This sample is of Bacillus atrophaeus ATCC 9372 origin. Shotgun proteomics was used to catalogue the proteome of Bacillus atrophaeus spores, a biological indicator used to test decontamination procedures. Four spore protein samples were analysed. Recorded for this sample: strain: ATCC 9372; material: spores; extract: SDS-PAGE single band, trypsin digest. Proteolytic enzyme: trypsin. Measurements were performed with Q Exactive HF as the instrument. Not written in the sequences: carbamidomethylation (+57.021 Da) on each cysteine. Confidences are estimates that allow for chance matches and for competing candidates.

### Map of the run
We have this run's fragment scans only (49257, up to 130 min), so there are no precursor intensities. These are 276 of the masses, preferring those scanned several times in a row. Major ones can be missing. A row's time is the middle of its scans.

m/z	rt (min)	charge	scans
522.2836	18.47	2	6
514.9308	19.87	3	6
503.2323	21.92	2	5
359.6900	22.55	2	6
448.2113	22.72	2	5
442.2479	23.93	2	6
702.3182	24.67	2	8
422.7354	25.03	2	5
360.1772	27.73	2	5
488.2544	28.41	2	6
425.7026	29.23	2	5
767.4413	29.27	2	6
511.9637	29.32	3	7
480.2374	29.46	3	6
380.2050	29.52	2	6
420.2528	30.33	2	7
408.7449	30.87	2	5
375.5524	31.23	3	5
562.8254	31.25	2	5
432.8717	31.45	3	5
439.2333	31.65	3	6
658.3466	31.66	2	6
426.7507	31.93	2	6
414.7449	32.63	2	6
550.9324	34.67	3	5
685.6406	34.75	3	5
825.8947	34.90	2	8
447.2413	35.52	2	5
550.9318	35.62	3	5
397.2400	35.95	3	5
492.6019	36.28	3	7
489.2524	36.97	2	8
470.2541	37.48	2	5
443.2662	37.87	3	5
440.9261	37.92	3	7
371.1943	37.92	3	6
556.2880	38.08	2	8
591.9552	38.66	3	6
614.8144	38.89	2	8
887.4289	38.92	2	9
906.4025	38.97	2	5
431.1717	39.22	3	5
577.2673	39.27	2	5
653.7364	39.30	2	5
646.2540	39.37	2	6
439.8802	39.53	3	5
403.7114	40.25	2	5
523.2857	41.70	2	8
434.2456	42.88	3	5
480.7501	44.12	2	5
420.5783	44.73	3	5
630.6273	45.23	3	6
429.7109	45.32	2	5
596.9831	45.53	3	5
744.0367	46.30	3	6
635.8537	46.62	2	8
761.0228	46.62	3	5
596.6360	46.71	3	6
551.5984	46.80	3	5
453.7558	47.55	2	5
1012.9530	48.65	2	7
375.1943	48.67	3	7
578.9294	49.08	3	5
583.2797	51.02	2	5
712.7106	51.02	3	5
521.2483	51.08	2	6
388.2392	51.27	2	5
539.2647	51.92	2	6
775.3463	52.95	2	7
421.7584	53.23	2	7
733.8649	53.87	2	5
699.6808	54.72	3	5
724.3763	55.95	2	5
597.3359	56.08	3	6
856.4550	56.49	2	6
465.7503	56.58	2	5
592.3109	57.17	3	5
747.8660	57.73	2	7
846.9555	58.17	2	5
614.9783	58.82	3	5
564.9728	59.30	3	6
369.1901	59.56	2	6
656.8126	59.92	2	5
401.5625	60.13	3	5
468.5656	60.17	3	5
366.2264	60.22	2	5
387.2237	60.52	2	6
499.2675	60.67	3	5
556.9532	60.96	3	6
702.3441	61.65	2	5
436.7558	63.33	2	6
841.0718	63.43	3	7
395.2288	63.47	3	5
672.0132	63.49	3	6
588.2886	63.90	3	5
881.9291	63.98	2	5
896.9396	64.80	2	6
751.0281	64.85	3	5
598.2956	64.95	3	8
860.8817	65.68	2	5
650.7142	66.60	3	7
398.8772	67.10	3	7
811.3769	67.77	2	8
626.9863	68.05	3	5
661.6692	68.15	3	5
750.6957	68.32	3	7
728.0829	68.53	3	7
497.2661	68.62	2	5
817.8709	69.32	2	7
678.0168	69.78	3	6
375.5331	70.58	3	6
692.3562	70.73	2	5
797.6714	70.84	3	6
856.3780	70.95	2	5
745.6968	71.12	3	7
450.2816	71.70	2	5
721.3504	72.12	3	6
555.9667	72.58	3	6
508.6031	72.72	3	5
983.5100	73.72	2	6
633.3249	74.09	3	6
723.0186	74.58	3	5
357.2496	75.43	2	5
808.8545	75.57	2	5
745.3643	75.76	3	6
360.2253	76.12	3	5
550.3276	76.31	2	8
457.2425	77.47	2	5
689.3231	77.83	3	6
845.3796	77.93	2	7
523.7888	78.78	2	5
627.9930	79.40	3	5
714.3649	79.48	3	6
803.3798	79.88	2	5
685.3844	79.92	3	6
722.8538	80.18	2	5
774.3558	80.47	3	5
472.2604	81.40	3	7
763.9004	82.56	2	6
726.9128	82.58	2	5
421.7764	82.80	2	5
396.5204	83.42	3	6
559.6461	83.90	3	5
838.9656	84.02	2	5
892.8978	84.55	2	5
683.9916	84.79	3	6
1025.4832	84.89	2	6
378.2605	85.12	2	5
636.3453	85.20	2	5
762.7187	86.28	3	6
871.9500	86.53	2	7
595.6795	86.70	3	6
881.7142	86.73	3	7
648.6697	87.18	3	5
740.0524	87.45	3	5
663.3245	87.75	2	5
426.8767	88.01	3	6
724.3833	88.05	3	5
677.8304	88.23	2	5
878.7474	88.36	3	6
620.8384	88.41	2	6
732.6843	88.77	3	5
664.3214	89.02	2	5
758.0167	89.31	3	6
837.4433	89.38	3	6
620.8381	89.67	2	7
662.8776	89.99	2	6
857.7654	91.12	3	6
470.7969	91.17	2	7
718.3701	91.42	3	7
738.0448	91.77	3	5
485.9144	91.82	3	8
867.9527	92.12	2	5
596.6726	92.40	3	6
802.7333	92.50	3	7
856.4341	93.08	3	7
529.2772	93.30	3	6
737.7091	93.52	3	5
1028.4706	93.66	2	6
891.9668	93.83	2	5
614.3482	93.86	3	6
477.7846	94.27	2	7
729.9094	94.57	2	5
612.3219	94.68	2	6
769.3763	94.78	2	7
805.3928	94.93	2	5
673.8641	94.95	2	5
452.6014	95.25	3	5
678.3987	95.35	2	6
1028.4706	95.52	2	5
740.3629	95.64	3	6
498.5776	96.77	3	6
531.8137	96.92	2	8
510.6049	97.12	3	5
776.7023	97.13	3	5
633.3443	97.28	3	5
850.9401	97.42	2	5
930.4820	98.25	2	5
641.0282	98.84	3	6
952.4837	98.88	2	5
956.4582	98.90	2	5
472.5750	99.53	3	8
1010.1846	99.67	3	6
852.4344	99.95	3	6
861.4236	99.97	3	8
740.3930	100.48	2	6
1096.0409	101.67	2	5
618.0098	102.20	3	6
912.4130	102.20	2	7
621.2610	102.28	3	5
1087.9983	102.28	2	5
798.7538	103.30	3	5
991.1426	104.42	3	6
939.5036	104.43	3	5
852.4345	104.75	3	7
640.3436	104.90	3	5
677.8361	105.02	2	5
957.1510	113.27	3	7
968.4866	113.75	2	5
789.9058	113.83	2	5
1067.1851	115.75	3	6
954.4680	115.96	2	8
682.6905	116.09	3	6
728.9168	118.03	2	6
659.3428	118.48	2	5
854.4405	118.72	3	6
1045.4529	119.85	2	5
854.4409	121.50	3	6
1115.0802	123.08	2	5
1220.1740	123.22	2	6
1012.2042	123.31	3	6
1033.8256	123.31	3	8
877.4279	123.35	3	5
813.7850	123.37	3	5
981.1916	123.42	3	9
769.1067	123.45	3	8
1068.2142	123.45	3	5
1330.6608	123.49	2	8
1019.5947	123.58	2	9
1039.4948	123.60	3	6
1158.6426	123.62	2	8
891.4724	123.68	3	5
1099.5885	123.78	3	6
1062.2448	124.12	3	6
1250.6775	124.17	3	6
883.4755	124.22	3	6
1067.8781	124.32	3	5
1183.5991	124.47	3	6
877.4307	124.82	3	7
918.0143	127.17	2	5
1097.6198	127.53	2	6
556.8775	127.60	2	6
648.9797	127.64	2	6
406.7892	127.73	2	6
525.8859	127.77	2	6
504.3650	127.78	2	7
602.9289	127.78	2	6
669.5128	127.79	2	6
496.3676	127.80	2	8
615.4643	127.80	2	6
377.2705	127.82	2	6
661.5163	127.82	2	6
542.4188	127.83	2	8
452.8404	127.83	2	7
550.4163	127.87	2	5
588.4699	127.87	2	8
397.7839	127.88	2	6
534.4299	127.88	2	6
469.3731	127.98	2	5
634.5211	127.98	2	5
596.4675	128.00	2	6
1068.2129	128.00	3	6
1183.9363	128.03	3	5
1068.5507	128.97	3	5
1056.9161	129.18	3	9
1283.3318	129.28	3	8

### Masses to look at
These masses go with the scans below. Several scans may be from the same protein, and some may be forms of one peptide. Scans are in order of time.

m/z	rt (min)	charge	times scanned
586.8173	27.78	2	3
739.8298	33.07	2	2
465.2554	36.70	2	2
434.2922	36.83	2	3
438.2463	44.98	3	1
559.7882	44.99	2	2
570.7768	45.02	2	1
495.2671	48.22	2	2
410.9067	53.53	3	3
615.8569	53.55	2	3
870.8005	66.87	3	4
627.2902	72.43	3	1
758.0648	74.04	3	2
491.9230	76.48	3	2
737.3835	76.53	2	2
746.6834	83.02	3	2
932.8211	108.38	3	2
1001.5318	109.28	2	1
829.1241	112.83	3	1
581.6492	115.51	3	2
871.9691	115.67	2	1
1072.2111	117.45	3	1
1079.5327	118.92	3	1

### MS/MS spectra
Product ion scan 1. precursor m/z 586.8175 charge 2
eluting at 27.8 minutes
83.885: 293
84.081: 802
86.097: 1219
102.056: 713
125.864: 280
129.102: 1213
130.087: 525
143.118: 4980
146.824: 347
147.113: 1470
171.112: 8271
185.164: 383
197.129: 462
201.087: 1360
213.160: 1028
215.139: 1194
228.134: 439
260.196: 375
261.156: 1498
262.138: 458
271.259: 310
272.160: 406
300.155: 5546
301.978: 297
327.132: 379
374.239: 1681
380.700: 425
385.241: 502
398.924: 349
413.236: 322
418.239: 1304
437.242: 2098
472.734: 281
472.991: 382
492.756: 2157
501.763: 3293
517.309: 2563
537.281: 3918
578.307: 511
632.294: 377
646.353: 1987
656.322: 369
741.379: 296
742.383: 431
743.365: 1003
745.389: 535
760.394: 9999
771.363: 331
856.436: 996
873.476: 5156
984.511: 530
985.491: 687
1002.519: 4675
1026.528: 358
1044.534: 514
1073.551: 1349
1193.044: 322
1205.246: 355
Suggested sequence: VAEINEVRDK
Estimated confidence: confident, 99%
From: DNA-directed RNA polymerase subunit beta' (rpoC, A0ABM5M3F4)
Ions assigned: {"K-NH3 immonium": 84.08, "L/I immonium": 86.10, "E immonium": 102.06, "y1-H2O": 129.10, "y1-NH3": 130.09, "a2": 143.12, "y1": 147.11, "b2": 171.11, "internal AE": 201.09, "internal IN": 228.13, "y2": 262.14, "a3": 272.16, "b3": 300.16, "y6 2+": 380.70, "a4": 385.24, "b4": 413.24, "y3": 418.24, "y7 2+": 437.24, "y8-H2O 2+": 492.76, "y8 2+": 501.76, "y4": 517.31, "y9 2+": 537.28, "parent-NH3 2+": 578.31, "y5": 646.35, "b6": 656.32, "y6-H2O": 742.38, "y6-NH3": 743.37, "y6": 760.39, "y7": 873.48, "y8-H2O": 984.51, "y8-NH3": 985.49, "y8": 1002.52, "y9": 1073.55}

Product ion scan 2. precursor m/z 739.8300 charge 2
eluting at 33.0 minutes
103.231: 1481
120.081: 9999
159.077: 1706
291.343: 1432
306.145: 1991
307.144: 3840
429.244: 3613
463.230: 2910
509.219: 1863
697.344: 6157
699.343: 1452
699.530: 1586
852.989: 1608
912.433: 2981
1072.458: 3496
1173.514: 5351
Suggested sequence: SAFTCNTPHGVCK
Estimated confidence: confident, 99%
From: DNA-directed RNA polymerase subunit beta' (rpoC, A0ABM5M3F4)
Ions assigned: {"F immonium": 120.08, "b2": 159.08, "b3": 306.15, "y2": 307.14, "y4": 463.23, "y6": 697.34, "y8": 912.43, "y9": 1072.46, "y10": 1173.51}

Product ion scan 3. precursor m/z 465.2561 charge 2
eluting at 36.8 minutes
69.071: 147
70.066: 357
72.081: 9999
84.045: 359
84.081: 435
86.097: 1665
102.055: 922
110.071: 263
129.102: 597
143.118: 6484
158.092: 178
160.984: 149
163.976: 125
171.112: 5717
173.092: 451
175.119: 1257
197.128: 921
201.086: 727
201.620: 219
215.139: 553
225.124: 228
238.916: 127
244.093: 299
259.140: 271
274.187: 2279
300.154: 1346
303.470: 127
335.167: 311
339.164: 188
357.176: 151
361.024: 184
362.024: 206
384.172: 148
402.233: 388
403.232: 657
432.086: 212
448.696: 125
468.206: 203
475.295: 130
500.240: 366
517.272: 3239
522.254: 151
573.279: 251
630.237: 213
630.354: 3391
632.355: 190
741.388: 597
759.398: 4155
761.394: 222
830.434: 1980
Compared with scan 1, this peptide measures about 243.12 Da lighter. Shared peaks include that scan's b2 and b3. Moved by the same mass, divided by the ion's charge: that scan's y3 to 175.12 (y1 here), y4 to 274.19 (y2 here), y5 to 403.23 (y3 here), y6 to 517.27 (y4 here), y6 2+ to 259.14 (y4 2+ here).
Suggested sequence: VAEINEVR
Estimated confidence: confident, 99%
From: DNA-directed RNA polymerase subunit beta' (rpoC, A0ABM5M3F4)
Ions assigned: {"V immonium": 72.08, "E-H2O immonium": 84.05, "L/I immonium": 86.10, "E immonium": 102.06, "a2": 143.12, "y1-NH3": 158.09, "b2": 171.11, "internal AE-CO": 173.09, "y1": 175.12, "internal AE": 201.09, "internal NE": 244.09, "y4 2+": 259.14, "y2": 274.19, "b3": 300.15, "internal EIN-H2O": 339.16, "internal EIN": 357.18, "y3": 403.23, "y4-NH3": 500.24, "y4": 517.27, "y5": 630.35, "y6-H2O": 741.39, "y6": 759.40, "y7": 830.43}

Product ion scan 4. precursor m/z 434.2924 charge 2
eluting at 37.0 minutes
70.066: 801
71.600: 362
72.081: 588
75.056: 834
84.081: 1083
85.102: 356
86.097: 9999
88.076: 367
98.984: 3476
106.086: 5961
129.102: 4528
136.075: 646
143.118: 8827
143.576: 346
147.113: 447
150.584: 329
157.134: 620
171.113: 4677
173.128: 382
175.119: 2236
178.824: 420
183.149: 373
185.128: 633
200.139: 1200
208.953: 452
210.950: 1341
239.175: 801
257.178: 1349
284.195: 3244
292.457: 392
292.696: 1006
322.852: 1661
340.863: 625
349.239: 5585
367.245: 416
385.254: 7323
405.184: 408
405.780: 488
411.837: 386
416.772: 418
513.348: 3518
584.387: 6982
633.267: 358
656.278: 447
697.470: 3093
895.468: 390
Suggested sequence: GILAKPLR
Estimated confidence: confident, 99%
From: DNA-directed RNA polymerase subunit beta' (rpoC, A0ABM5M3F4)
Ions assigned: {"P immonium": 70.07, "K-NH3 immonium": 84.08, "L/I immonium": 86.10, "a2": 143.12, "internal LA-CO": 157.13, "b2": 171.11, "y1": 175.12, "internal LA": 185.13, "internal AK": 200.14, "y4 2+": 257.18, "b3": 284.20, "y5 2+": 292.70, "y6 2+": 349.24, "y3-H2O": 367.25, "y3": 385.25, "y7 2+": 405.78, "y4": 513.35, "y5": 584.39, "y6": 697.47}

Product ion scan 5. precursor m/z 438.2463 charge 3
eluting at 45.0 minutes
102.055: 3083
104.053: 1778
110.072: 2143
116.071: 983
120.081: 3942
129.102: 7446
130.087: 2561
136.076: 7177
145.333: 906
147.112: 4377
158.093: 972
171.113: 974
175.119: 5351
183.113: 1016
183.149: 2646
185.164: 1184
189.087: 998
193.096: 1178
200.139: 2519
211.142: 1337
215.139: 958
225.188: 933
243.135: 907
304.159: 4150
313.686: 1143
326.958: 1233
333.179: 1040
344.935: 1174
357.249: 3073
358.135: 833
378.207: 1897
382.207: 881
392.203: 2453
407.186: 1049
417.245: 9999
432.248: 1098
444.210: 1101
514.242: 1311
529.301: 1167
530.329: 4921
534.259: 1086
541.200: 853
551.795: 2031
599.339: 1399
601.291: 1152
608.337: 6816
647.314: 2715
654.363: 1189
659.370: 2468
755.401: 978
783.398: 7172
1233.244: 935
Suggested sequence: PLREGTEIIER
Estimated confidence: confident, 99%
From: DNA-directed RNA polymerase subunit beta' (rpoC, A0ABM5M3F4)
Ions assigned: {"E immonium": 102.06, "y1-NH3": 158.09, "y1": 175.12, "a2": 183.15, "b2": 211.14, "internal EI-CO": 215.14, "internal EI": 243.14, "y2": 304.16, "b7 2+": 392.20, "y3": 417.25, "y4": 530.33, "y9 2+": 551.80, "y10 2+": 608.34, "y5": 659.37, "a7": 755.40, "b7": 783.40}

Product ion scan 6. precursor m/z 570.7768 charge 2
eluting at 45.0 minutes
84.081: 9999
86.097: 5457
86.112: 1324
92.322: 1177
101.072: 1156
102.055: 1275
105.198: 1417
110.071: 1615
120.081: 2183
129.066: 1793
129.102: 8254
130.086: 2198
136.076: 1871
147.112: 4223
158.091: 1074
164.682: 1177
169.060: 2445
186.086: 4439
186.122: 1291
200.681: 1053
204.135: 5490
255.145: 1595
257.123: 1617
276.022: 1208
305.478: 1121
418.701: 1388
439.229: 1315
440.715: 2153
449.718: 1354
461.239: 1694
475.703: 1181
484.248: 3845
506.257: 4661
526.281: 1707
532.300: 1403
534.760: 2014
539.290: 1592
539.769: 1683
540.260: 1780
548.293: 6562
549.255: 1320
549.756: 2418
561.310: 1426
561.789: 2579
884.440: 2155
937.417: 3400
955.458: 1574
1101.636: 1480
Suggested sequence: GQATISEIDGK plus a sodium ion in place of a proton (+21.982 Da), site not determined
Estimated confidence: doubtful, 35%
From: DNA-directed RNA polymerase subunit beta' (rpoC, A0ABM5M3F4), if the peptide is right
Ions assigned: {"K-NH3 immonium": 84.08, "L/I immonium": 86.10, "Q immonium": 101.07, "y1-H2O": 129.10, "y1-NH3": 130.09, "y1": 147.11, "a2": 158.09, "b2-NH3": 169.06, "b2": 186.09, "y2-H2O": 186.12, "y2": 204.14, "b3": 257.12, "y8": 884.44, "b9": 937.42, "y9": 955.46}

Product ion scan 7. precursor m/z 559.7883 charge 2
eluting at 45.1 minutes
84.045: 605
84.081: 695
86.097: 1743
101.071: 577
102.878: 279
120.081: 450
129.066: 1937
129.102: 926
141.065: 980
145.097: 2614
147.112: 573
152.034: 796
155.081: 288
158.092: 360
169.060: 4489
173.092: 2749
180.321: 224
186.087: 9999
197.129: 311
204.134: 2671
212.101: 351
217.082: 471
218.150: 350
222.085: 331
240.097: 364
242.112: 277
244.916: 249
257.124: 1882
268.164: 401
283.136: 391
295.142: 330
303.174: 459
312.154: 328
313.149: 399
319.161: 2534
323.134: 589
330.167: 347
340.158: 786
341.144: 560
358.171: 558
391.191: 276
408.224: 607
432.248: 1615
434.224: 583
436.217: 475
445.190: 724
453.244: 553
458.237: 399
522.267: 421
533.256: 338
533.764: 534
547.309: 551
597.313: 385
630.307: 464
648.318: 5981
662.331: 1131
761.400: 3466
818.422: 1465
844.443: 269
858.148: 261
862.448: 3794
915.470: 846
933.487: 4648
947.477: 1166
Suggested sequence: GQATISEIDGK
Estimated confidence: confident, 99%
From: DNA-directed RNA polymerase subunit beta' (rpoC, A0ABM5M3F4)
Ions assigned: {"E-H2O immonium": 84.05, "K-NH3 immonium": 84.08, "L/I immonium": 86.10, "Q immonium": 101.07, "y1-H2O": 129.10, "y1": 147.11, "a2": 158.09, "b2-NH3": 169.06, "b2": 186.09, "y2": 204.13, "internal SE": 217.08, "b3-NH3": 240.10, "b3": 257.12, "internal ISE-H2O": 312.15, "y3": 319.16, "internal ISE": 330.17, "b4-H2O": 340.16, "b4-NH3": 341.14, "b4": 358.17, "y4": 432.25, "internal SEID": 445.19, "b5-H2O": 453.24, "y9-H2O 2+": 458.24, "y10-H2O 2+": 522.27, "y6-H2O": 630.31, "y6": 648.32, "y7": 761.40, "y8-H2O": 844.44, "y8": 862.45, "y9-H2O": 915.47, "y9": 933.49}
Looks chimeric with: TAEGVDLSEAK [z=2] - b2 173.09, y2 218.15, y4 434.22, y5 547.31, y6 662.33, y8 818.42

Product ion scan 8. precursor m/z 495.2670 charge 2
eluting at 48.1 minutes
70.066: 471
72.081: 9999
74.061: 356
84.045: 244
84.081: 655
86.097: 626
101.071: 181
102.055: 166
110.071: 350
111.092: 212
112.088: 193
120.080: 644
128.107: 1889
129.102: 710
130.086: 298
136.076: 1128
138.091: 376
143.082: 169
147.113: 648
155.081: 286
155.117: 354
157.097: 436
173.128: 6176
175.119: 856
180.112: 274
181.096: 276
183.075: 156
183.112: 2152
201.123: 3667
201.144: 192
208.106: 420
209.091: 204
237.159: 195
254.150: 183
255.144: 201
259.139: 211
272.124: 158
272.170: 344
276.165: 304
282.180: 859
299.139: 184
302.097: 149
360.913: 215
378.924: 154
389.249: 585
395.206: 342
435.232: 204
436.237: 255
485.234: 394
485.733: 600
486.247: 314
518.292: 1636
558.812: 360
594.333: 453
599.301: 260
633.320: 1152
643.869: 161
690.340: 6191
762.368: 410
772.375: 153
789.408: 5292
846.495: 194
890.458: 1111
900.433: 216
Suggested sequence: VTVGDEITR
Estimated confidence: confident, 99%
From: DNA-directed RNA polymerase subunit beta' (rpoC, A0ABM5M3F4)
Ions assigned: {"V immonium": 72.08, "T immonium": 74.06, "E-H2O immonium": 84.05, "L/I immonium": 86.10, "E immonium": 102.06, "R-NH3 immonium": 112.09, "internal VG-CO": 129.10, "internal VG": 157.10, "a2": 173.13, "y1": 175.12, "b2-H2O": 183.11, "b2": 201.12, "y2-NH3": 259.14, "internal VGD": 272.12, "y2": 276.17, "b3-H2O": 282.18, "internal GDE": 302.10, "y3": 389.25, "y7 2+": 395.21, "y4": 518.29, "y5": 633.32, "y6": 690.34, "y7-NH3": 772.38, "y7": 789.41, "y8": 890.46}

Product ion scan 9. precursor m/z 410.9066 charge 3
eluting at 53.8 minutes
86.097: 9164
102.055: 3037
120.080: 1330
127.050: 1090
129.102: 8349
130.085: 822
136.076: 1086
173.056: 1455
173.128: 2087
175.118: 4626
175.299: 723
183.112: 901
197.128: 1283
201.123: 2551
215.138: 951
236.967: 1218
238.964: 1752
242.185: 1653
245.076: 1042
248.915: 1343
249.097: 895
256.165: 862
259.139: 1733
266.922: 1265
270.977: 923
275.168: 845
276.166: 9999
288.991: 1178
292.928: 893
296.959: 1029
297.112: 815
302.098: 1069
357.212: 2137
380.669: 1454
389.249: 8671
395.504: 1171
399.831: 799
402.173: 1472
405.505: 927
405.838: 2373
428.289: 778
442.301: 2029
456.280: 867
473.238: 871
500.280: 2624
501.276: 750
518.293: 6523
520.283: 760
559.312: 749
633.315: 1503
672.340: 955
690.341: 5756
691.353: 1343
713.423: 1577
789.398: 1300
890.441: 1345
Relative to scan 8, this peptide measures about 241.18 Da heavier. The peaks in common include scan 8's y1, y2, y3, y4, y5 and y6. Moved by the same mass: that scan's b2 to 442.30 (b4 here).
Suggested sequence: LKVTVGDEITR
Estimated confidence: confident, 99%
From: DNA-directed RNA polymerase subunit beta' (rpoC, A0ABM5M3F4)
Ions assigned: {"L/I immonium": 86.10, "E immonium": 102.06, "internal GD": 173.06, "internal VT-CO": 173.13, "y1": 175.12, "internal VT-H2O": 183.11, "internal IT-H2O": 197.13, "internal VT": 201.12, "internal IT": 215.14, "b2": 242.19, "internal DE": 245.08, "y2-NH3": 259.14, "y2": 276.17, "internal GDE": 302.10, "b7 2+": 357.21, "y3": 389.25, "internal KVTV": 428.29, "b4": 442.30, "y4-H2O": 500.28, "y4": 518.29, "b10-NH3 2+": 520.28, "y10 2+": 559.31, "y5": 633.32, "y6": 690.34, "b7": 713.42}

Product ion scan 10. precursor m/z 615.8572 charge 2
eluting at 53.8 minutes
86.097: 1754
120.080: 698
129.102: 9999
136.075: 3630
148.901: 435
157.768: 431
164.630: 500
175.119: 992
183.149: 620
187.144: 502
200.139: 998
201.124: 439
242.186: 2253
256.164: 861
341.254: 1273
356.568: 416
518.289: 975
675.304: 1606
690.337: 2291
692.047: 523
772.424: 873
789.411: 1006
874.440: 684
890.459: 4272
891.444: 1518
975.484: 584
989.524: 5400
The same neutral mass as scan 9, in a different charge state and at about the same time. Shared peaks include scan 9's b2, y1, y4 and y6.
Suggested sequence: LKVTVGDEITR
Estimated confidence: confident, 99%
From: DNA-directed RNA polymerase subunit beta' (rpoC, A0ABM5M3F4)
Ions assigned: {"L/I immonium": 86.10, "y1": 175.12, "internal VT": 201.12, "b2": 242.19, "b3": 341.25, "y4": 518.29, "y6": 690.34, "y7": 789.41, "y8": 890.46, "y9": 989.52}

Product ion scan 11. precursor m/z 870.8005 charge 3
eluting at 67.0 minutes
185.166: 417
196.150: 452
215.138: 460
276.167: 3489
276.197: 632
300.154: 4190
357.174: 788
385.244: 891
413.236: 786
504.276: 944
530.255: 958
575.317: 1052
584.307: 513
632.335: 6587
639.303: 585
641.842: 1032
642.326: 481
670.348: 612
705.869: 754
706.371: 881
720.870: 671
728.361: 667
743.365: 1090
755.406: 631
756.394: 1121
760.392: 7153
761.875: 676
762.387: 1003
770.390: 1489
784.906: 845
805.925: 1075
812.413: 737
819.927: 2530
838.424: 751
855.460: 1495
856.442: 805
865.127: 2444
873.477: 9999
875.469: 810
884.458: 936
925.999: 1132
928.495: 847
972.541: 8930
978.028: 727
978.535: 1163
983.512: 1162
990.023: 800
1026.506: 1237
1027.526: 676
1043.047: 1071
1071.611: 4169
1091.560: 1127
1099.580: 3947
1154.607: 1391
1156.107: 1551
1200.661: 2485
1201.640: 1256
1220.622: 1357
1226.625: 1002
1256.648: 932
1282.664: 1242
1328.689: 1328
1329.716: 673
Against scan 1, the neutral mass is about 1437.76 Da heavier. Shared peaks include scan 1's b3 and b4. Moved by the same mass, divided by the ion's charge: that scan's y6 2+ to 1099.58 (y19 2+ here), y7 2+ to 1156.11 (y20 2+ here), y8 2+ to 1220.62 (y21 2+ here).
Suggested sequence: VAEINEVRDKQQEVVIQGAVETR
Estimated confidence: confident, 99%
From: DNA-directed RNA polymerase subunit beta' (rpoC, A0ABM5M3F4)
Ions assigned: {"y2": 276.17, "b3": 300.15, "internal EIN": 357.17, "a4": 385.24, "b4": 413.24, "y4": 504.28, "y5": 575.32, "y6": 632.34, "b6-NH3": 639.30, "b11 2+": 641.84, "b12 2+": 705.87, "b12 2+ iso1": 706.37, "y7-NH3": 743.37, "b7": 755.41, "y7": 760.39, "b13-NH3 2+": 761.88, "b13 2+": 770.39, "b14 2+": 819.93, "y8-H2O": 855.46, "y8-NH3": 856.44, "parent-NH3 3+": 865.13, "y8": 873.48, "b16 2+": 926.00, "y16 2+": 928.50, "y9": 972.54, "y17 2+": 978.03, "y17 2+ iso1": 978.54, "b17 2+": 990.02, "b9": 1026.51, "y10": 1071.61, "y19 2+": 1099.58, "b10": 1154.61, "y20 2+": 1156.11, "y11": 1200.66, "y21 2+": 1220.62, "b11": 1282.66}

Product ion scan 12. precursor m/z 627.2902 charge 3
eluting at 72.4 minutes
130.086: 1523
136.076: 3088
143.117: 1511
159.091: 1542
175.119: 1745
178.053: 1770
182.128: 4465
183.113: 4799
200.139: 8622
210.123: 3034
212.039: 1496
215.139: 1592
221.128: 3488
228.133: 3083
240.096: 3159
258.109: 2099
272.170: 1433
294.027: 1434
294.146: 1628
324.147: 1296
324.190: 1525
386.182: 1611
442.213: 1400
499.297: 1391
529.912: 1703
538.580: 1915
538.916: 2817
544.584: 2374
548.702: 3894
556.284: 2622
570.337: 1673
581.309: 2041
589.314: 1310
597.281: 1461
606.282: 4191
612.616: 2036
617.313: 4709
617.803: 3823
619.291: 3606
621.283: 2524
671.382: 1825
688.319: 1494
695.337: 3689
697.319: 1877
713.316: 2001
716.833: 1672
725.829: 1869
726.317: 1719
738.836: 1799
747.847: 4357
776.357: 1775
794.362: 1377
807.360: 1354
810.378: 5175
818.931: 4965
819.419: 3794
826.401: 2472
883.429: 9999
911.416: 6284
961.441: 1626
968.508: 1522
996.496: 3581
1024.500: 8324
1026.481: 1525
Suggested sequence: TFHTGGVAGDDITQGLPR plus a calcium ion in place of two protons (+37.947 Da), site not determined
Estimated confidence: tentative, 40%
From: DNA-directed RNA polymerase subunit beta' (rpoC, A0ABM5M3F4), if the peptide is right
Ions assigned: {"y1": 175.12, "a2": 221.13, "y2": 272.17, "b3": 386.18, "y16 3+": 544.58, "b11 2+": 548.70, "y5": 570.34, "parent-H2O 3+": 621.28, "y6": 671.38, "y14-H2O 2+": 688.32, "y14 2+": 697.32, "y15-H2O 2+": 738.84, "y15 2+": 747.85}

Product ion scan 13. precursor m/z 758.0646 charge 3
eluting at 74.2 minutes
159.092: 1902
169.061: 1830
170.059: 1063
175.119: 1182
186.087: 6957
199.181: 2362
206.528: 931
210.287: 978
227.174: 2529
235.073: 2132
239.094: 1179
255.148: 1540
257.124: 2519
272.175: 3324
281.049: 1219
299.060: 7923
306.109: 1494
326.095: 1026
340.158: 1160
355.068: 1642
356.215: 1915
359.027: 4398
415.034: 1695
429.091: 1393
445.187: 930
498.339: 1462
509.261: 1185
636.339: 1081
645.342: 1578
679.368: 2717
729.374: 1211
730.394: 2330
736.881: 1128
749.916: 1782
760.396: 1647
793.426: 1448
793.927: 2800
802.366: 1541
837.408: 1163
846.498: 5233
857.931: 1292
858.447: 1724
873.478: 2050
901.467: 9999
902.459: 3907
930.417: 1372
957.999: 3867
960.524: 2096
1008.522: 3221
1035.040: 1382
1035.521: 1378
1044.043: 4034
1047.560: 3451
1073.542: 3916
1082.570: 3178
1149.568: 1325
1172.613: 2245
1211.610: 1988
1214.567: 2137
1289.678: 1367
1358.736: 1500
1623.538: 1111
Relative to scan 1, the neutral mass is about 1099.55 Da heavier. The peaks in common include scan 1's y6, y7 and y9.
Suggested sequence: GQATISEIDGKVAEINEVRDK
Estimated confidence: confident, 99%
From: DNA-directed RNA polymerase subunit beta' (rpoC, A0ABM5M3F4)
Ions assigned: {"b2-NH3": 169.06, "b2": 186.09, "b3": 257.12, "b4-H2O": 340.16, "internal SEID": 445.19, "y12 2+": 679.37, "y13 2+": 736.88, "y6": 760.40, "y14 2+": 793.43, "y15 2+": 857.93, "y7": 873.48, "y16 2+": 901.47, "y17 2+": 958.00, "y18 2+": 1008.52, "y19-H2O 2+": 1035.04, "y19-NH3 2+": 1035.52, "y19 2+": 1044.04, "y9": 1073.54, "y10": 1172.61}

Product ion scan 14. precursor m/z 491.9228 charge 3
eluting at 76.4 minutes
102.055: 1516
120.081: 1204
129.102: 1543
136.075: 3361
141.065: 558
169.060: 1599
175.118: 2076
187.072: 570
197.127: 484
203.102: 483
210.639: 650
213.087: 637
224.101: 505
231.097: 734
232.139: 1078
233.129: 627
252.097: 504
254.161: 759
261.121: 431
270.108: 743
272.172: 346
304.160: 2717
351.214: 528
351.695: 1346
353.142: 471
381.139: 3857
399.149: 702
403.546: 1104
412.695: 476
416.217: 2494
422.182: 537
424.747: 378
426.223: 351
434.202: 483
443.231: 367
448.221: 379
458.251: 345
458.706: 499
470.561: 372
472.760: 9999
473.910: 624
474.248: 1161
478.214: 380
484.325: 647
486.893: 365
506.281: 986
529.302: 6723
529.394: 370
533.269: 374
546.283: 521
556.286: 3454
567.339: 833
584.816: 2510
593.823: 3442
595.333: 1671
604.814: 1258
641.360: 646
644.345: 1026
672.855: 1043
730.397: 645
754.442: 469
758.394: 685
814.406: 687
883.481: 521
Suggested sequence: EGTEIIERLEER
Estimated confidence: confident, 99%
From: DNA-directed RNA polymerase subunit beta' (rpoC, A0ABM5M3F4)
Ions assigned: {"a1": 102.06, "b2-H2O": 169.06, "y1": 175.12, "b2": 187.07, "internal TE-CO": 203.10, "internal TE-H2O": 213.09, "internal TE": 231.10, "b3-H2O": 270.11, "y2": 304.16, "y5 2+": 351.70, "b4-H2O": 399.15, "y6 2+": 416.22, "y7 2+": 472.76, "y8 2+": 529.30, "y4": 546.28, "y9-H2O 2+": 584.82, "y9 2+": 593.82, "y10 2+": 644.35, "y11 2+": 672.86, "y6-NH3": 814.41}

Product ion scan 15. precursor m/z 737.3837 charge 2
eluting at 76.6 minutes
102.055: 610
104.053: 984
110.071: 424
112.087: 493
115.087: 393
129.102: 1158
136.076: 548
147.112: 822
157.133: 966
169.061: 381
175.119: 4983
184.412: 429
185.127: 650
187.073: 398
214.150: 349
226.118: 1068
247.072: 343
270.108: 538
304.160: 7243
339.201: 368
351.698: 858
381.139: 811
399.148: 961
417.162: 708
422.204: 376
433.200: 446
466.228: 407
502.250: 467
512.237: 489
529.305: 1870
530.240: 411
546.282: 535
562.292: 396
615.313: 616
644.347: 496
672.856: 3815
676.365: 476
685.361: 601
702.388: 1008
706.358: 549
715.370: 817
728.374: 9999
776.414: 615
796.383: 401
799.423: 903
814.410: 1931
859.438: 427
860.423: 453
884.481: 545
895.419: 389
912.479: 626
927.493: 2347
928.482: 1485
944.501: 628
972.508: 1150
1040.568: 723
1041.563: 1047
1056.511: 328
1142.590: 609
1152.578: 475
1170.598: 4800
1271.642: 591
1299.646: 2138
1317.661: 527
Same neutral mass as scan 14, at another charge and at about the same time. Recurring here: scan 14's b2, y1, y2, y4, y8 2+, y10 2+ and y11 2+.
Suggested sequence: EGTEIIERLEER
Estimated confidence: confident, 99%
From: DNA-directed RNA polymerase subunit beta' (rpoC, A0ABM5M3F4)
Ions assigned: {"a1": 102.06, "R-NH3 immonium": 112.09, "b2-H2O": 169.06, "y1": 175.12, "b2": 187.07, "b3-H2O": 270.11, "y2": 304.16, "b4-H2O": 399.15, "b4": 417.16, "y3": 433.20, "a5": 502.25, "b5-H2O": 512.24, "y8 2+": 529.31, "b5": 530.24, "y4": 546.28, "y10 2+": 644.35, "y11 2+": 672.86, "y5-NH3": 685.36, "y5": 702.39, "parent-H2O 2+": 728.37, "y6-NH3": 814.41, "y7-NH3": 927.49, "b8": 928.48, "y7": 944.50, "y8-NH3": 1040.57, "b9": 1041.56, "b10-H2O": 1152.58, "b10": 1170.60, "a11": 1271.64, "b11": 1299.65}

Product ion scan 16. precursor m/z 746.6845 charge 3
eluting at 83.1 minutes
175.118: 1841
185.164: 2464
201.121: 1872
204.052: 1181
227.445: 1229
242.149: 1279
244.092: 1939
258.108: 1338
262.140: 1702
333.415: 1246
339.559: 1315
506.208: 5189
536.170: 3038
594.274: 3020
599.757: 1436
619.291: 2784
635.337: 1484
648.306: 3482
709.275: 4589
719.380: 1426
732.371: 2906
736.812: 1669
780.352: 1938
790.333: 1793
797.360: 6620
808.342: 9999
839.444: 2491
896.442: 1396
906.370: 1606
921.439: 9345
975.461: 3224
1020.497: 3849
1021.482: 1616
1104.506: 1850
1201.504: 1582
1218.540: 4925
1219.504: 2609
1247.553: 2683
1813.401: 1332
Suggested sequence: HPETDEVLVNENELIDEDK
Estimated confidence: confident, 99%
From: DNA-directed RNA polymerase subunit beta' (rpoC, A0ABM5M3F4)
Ions assigned: {"internal NE": 244.09, "y2": 262.14, "y4": 506.21, "y5": 619.29, "b6": 709.28, "y6": 732.37, "a7": 780.35, "b7-H2O": 790.33, "b7": 808.34, "b8": 921.44, "y8": 975.46, "b9": 1020.50, "y9": 1104.51, "y10-NH3": 1201.50, "y10": 1218.54}

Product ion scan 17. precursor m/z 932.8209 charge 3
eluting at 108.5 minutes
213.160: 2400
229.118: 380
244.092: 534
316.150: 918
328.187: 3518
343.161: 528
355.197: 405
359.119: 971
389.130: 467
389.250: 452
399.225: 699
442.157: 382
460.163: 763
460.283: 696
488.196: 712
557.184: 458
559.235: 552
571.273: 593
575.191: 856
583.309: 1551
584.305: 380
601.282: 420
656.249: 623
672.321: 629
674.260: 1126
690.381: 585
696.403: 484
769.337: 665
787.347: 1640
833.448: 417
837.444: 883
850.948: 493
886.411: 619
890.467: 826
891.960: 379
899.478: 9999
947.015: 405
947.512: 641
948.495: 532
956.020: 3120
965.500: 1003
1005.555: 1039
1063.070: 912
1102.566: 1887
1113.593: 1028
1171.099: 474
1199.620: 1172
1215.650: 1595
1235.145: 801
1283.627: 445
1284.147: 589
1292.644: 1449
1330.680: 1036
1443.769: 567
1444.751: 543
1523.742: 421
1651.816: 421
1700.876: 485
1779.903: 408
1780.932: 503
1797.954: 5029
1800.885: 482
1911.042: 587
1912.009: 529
Suggested sequence: VIDAGDTDVLPGSLLDIHQFTEANKK
Estimated confidence: confident, 99%
From: DNA-directed RNA polymerase subunit beta' (rpoC, A0ABM5M3F4)
Ions assigned: {"b2": 213.16, "internal ID": 229.12, "internal DAG": 244.09, "internal TDV": 316.15, "b3": 328.19, "internal LPGS": 355.20, "internal DAGD": 359.12, "internal GDTD": 389.13, "y3": 389.25, "b4": 399.23, "y4": 460.28, "b6": 571.27, "internal PGSLLD": 583.31, "b7": 672.32, "y6": 690.38, "b8-H2O": 769.34, "b8": 787.35, "y7": 837.44, "y15 2+": 850.95, "b9": 886.41, "y16-H2O 2+": 890.47, "y16 2+": 899.48, "y17-H2O 2+": 947.02, "y17-H2O 2+ iso1": 947.51, "y17 2+": 956.02, "y8": 965.50, "y18 2+": 1005.56, "y19 2+": 1063.07, "y9": 1102.57, "y20 2+": 1113.59, "y21 2+": 1171.10, "y22 2+": 1199.62, "y10": 1215.65, "y23 2+": 1235.15, "y24-H2O 2+": 1283.63, "y24-NH3 2+": 1284.15, "y24 2+": 1292.64, "y11": 1330.68, "y12": 1443.77, "y15": 1700.88, "y16-NH3": 1780.93, "y16": 1797.95, "y17": 1911.04}

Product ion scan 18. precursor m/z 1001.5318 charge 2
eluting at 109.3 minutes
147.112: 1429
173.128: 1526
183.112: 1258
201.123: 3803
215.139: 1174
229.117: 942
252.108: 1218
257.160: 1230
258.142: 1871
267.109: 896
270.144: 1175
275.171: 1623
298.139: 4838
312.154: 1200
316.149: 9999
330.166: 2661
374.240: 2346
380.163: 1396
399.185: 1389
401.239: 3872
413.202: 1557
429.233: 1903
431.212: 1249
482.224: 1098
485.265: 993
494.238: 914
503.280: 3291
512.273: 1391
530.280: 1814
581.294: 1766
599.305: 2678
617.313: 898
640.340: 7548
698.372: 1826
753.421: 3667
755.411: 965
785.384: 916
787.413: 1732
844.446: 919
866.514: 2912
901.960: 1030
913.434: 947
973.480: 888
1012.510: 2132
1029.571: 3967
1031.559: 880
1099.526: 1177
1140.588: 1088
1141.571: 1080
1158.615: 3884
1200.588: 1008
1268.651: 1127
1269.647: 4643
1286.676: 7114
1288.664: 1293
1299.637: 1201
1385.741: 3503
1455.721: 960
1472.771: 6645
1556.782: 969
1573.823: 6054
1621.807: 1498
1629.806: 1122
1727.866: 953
Suggested sequence: VTDITSVQEYLLHEVQK
Estimated confidence: confident, 99%
From: DNA-directed RNA polymerase subunit beta' (rpoC, A0ABM5M3F4)
Ions assigned: {"y1": 147.11, "a2": 173.13, "b2-H2O": 183.11, "b2": 201.12, "internal IT": 215.14, "internal DI": 229.12, "y2-H2O": 257.16, "y2-NH3": 258.14, "internal HE": 267.11, "y2": 275.17, "b3-H2O": 298.14, "internal TDI-H2O": 312.15, "b3": 316.15, "internal TDI": 330.17, "y3": 374.24, "a4": 401.24, "b4": 429.23, "internal TDIT": 431.21, "internal HEVQ": 494.24, "y4": 503.28, "b5-H2O": 512.27, "b5": 530.28, "b6-H2O": 599.31, "b6": 617.31, "y5": 640.34, "b7-H2O": 698.37, "y6": 753.42, "y13 2+": 787.41, "b8": 844.45, "y7": 866.51, "b9": 973.48, "y8": 1029.57, "y9": 1158.62, "y10-H2O": 1268.65, "y10-NH3": 1269.65, "y10": 1286.68, "y11": 1385.74, "y12": 1472.77, "y13-NH3": 1556.78, "y13": 1573.82, "b15": 1727.87}

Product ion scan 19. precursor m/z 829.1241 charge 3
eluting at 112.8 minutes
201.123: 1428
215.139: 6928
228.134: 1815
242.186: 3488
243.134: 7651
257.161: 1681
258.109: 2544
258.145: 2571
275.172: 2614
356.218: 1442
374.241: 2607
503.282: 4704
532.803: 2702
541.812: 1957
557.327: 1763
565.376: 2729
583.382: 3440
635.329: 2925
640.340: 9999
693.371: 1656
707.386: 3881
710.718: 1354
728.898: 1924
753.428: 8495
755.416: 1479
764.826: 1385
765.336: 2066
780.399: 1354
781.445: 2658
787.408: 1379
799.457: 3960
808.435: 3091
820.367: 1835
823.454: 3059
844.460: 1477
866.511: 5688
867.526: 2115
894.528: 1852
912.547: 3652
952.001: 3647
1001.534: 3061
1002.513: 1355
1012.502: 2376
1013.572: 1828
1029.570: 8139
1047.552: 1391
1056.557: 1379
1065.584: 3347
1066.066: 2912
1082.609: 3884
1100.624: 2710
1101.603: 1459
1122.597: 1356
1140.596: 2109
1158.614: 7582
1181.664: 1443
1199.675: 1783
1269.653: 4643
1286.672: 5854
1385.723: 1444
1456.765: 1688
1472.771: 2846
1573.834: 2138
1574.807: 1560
Against scan 18, this peptide measures about 483.30 Da heavier. The peaks in common include that scan's y7, y8, y9, y10, y11, y12, y13 and y13 2+. Shifted by that mass: that scan's b3 to 799.46 (b7 here), b4 to 912.55 (b8 here), b5 to 1013.57 (b9 here), b6 to 1100.62 (b10 here), b9 to 1456.77 (b13 here).
Suggested sequence: ELLKVTDITSVQEYLLHEVQK
Estimated confidence: confident, 99%
From: DNA-directed RNA polymerase subunit beta' (rpoC, A0ABM5M3F4)
Ions assigned: {"internal VT": 201.12, "a2": 215.14, "internal VQ": 228.13, "internal LK": 242.19, "b2": 243.13, "y2-H2O": 257.16, "internal QE": 258.11, "y2-NH3": 258.15, "y2": 275.17, "b3": 356.22, "y3": 374.24, "y4": 503.28, "b10-H2O 2+": 541.81, "b5-H2O": 565.38, "b5": 583.38, "y10-NH3 2+": 635.33, "y5": 640.34, "y11 2+": 693.37, "y18 3+": 710.72, "b13 2+": 728.90, "y6": 753.43, "b7-H2O": 781.45, "y13 2+": 787.41, "b7": 799.46, "parent-NH3 3+": 823.45, "y7": 866.51, "b8-H2O": 894.53, "b8": 912.55, "y16 2+": 952.00, "y17 2+": 1001.53, "b9": 1013.57, "y8": 1029.57, "b18-H2O 2+": 1047.55, "b18 2+": 1056.56, "y18 2+": 1065.58, "b10-H2O": 1082.61, "b10": 1100.62, "y9-H2O": 1140.60, "y9": 1158.61, "b11-H2O": 1181.66, "b11": 1199.68, "y10-NH3": 1269.65, "y10": 1286.67, "y11": 1385.72, "b13": 1456.77, "y12": 1472.77, "y13": 1573.83}

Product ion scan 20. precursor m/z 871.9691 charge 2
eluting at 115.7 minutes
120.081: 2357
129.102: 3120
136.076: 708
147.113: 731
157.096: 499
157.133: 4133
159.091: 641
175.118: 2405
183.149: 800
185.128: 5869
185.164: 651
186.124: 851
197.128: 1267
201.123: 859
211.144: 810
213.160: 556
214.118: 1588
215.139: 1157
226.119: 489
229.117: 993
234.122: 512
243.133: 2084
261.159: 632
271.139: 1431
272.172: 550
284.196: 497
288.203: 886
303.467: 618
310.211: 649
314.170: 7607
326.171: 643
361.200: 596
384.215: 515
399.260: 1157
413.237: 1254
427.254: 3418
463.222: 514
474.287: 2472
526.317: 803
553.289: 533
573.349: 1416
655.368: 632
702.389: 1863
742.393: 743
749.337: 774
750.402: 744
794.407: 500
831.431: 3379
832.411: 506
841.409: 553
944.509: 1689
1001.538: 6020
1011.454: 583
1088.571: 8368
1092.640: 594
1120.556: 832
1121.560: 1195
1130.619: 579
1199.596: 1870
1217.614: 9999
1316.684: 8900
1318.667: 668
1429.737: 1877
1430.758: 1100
Suggested sequence: ALEIVESGIEEVWIR
Estimated confidence: confident, 99%
From: DNA-directed RNA polymerase subunit beta' (rpoC, A0ABM5M3F4)
Ions assigned: {"a2": 157.13, "W immonium": 159.09, "y1": 175.12, "b2": 185.13, "internal IV-CO": 185.16, "internal VE-CO": 201.12, "internal IV": 213.16, "internal LE-CO": 215.14, "internal VE": 229.12, "internal LE": 243.13, "y2": 288.20, "b3": 314.17, "a4": 399.26, "b4": 427.25, "y3": 474.29, "b5": 526.32, "y4": 573.35, "b6": 655.37, "y5": 702.39, "b7": 742.39, "y6": 831.43, "y7": 944.51, "y8": 1001.54, "y9": 1088.57, "y10-H2O": 1199.60, "y10": 1217.61, "y11": 1316.68}

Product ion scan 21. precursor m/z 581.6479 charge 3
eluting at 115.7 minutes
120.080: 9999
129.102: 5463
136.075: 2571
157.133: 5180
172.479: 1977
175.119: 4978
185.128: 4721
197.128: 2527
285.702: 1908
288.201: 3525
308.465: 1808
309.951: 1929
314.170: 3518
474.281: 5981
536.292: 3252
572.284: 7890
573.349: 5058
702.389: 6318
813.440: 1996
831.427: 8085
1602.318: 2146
The same neutral mass as scan 20, at another charge and at about the same time. The peaks in common include scan 20's b2, b3, y1, y2, y3, y4, y5 and y6.
Suggested sequence: ALEIVESGIEEVWIR
Estimated confidence: confident, 99%
From: DNA-directed RNA polymerase subunit beta' (rpoC, A0ABM5M3F4)
Ions assigned: {"a2": 157.13, "y1": 175.12, "b2": 185.13, "y2": 288.20, "b3": 314.17, "y3": 474.28, "y4": 573.35, "y5": 702.39, "y6": 831.43}

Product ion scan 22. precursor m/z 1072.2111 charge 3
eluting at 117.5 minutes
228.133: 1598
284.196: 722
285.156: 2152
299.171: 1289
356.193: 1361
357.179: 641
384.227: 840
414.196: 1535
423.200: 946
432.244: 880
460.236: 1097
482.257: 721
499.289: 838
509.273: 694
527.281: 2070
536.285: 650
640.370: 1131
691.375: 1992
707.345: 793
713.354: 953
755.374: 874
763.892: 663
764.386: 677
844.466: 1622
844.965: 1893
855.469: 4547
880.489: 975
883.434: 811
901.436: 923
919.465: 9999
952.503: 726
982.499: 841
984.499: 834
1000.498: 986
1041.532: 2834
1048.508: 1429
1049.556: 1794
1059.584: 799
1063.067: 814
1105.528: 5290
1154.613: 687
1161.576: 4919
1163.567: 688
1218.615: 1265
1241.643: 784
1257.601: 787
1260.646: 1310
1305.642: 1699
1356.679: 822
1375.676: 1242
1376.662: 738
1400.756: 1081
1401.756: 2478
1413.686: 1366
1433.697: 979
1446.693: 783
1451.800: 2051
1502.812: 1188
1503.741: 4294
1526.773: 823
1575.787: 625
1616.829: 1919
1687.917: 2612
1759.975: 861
Suggested sequence: NLATGTDVEVGEAVGIIAAQSIGEPGTQLTM[+15.9949]R
Estimated confidence: confident, 99%
From: DNA-directed RNA polymerase subunit beta' (rpoC, A0ABM5M3F4)
Ions assigned: {"b2": 228.13, "internal GII": 284.20, "b3": 299.17, "internal VGEA": 357.18, "y3": 423.20, "y8 2+": 460.24, "y4": 536.29, "y8-CH4SO": 855.47, "b9": 901.44, "y8": 919.47, "b10": 1000.50, "y10-CH4SO": 1041.53, "y9": 1048.51, "y10": 1105.53, "y11-CH4SO": 1154.61, "y11": 1218.62, "y12-CH4SO": 1241.64, "b13": 1257.60, "y12": 1305.64, "b14": 1356.68, "b15": 1413.69, "y13": 1433.70, "b16": 1526.77, "y15": 1575.79}

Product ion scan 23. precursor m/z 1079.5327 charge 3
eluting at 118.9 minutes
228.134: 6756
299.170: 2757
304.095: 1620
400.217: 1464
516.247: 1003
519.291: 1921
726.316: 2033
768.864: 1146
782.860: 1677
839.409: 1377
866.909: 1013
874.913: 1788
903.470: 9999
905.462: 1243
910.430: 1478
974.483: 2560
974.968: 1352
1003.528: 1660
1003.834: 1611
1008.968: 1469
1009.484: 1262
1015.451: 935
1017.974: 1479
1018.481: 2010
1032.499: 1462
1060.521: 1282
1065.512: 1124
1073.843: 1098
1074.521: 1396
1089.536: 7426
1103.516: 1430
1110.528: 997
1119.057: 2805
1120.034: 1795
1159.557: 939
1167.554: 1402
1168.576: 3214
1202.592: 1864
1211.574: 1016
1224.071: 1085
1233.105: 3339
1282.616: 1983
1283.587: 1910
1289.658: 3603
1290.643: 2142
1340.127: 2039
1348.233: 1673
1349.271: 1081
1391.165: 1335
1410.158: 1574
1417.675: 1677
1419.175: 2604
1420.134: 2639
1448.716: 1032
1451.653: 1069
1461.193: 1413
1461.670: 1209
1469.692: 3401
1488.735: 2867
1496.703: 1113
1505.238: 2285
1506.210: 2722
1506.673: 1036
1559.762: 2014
Suggested sequence: NLATGTDVEVGEAVGIIAAQSIGEPGTQLTMR, carrying a calcium ion in place of two protons (+37.947 Da) at an undetermined site
Estimated confidence: tentative, 40%
From: DNA-directed RNA polymerase subunit beta' (rpoC, A0ABM5M3F4), if the peptide is right
Ions assigned: {"b2": 228.13, "b3": 299.17, "b4": 400.22, "y8": 903.47, "y9": 1032.50, "parent-NH3 3+": 1073.84, "y10": 1089.54, "y22-NH3 2+": 1110.53, "y22 2+": 1119.06, "y23-H2O 2+": 1159.56, "y23 2+": 1168.58, "y11": 1202.59, "y24-H2O 2+": 1224.07, "y24 2+": 1233.11, "y25 2+": 1282.62, "y12": 1289.66, "y26 2+": 1340.13, "y28-H2O 2+": 1410.16, "y13": 1417.68, "y28 2+": 1419.18, "b15": 1451.65, "y29-NH3 2+": 1461.19, "y29 2+": 1469.69, "y14": 1488.74, "y30-NH3 2+": 1496.70, "y30 2+": 1505.24, "y15": 1559.76}

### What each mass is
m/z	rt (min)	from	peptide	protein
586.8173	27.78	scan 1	VAEINEVRDK	rpoC
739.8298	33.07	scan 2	SAFTCNTPHGVCK	rpoC
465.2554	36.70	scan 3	VAEINEVR	rpoC
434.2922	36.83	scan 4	GILAKPLR	rpoC
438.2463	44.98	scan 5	PLREGTEIIER	rpoC
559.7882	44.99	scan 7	GQATISEIDGK	rpoC
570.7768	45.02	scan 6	GQATISEIDGK with a sodium ion in place of a proton (+21.982 Da) (unlocalised) (only a guess)	rpoC, if the peptide is right
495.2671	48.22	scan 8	VTVGDEITR	rpoC
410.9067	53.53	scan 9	LKVTVGDEITR	rpoC
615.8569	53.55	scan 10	LKVTVGDEITR	rpoC
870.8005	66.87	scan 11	VAEINEVRDKQQEVVIQGAVETR	rpoC
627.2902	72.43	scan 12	TFHTGGVAGDDITQGLPR with a calcium ion in place of two protons (+37.947 Da); the site is not settled (only a guess)	rpoC, if the peptide is right
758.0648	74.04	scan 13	GQATISEIDGKVAEINEVRDK	rpoC
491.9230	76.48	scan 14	EGTEIIERLEER	rpoC
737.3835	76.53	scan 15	EGTEIIERLEER	rpoC
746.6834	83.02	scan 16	HPETDEVLVNENELIDEDK	rpoC
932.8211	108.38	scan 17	VIDAGDTDVLPGSLLDIHQFTEANKK	rpoC
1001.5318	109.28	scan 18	VTDITSVQEYLLHEVQK	rpoC
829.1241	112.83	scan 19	ELLKVTDITSVQEYLLHEVQK	rpoC
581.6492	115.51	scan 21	ALEIVESGIEEVWIR	rpoC
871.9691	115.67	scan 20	ALEIVESGIEEVWIR	rpoC
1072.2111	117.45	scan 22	NLATGTDVEVGEAVGIIAAQSIGEPGTQLTM[+15.9949]R	rpoC
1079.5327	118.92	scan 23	NLATGTDVEVGEAVGIIAAQSIGEPGTQLTMR with a calcium ion in place of two protons (+37.947 Da) (unlocalised) (only a guess)	rpoC, if the peptide is right

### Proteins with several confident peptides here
- Scans 1, 2, 3, 4, 5, 7, 8, 9, 10, 11, 13, 14, 15, 16, 17, 18, 19, 20, 21 and 22: 17 peptides of DNA-directed RNA polymerase subunit beta' (rpoC, A0ABM5M3F4). These scans cover residues 823-842, 854-900, 906-937, 967-1000, 1010-1020, 1033-1053 and 1080-1105 of its 1199 residues. Scans 6, 12 and 23 may belong here too.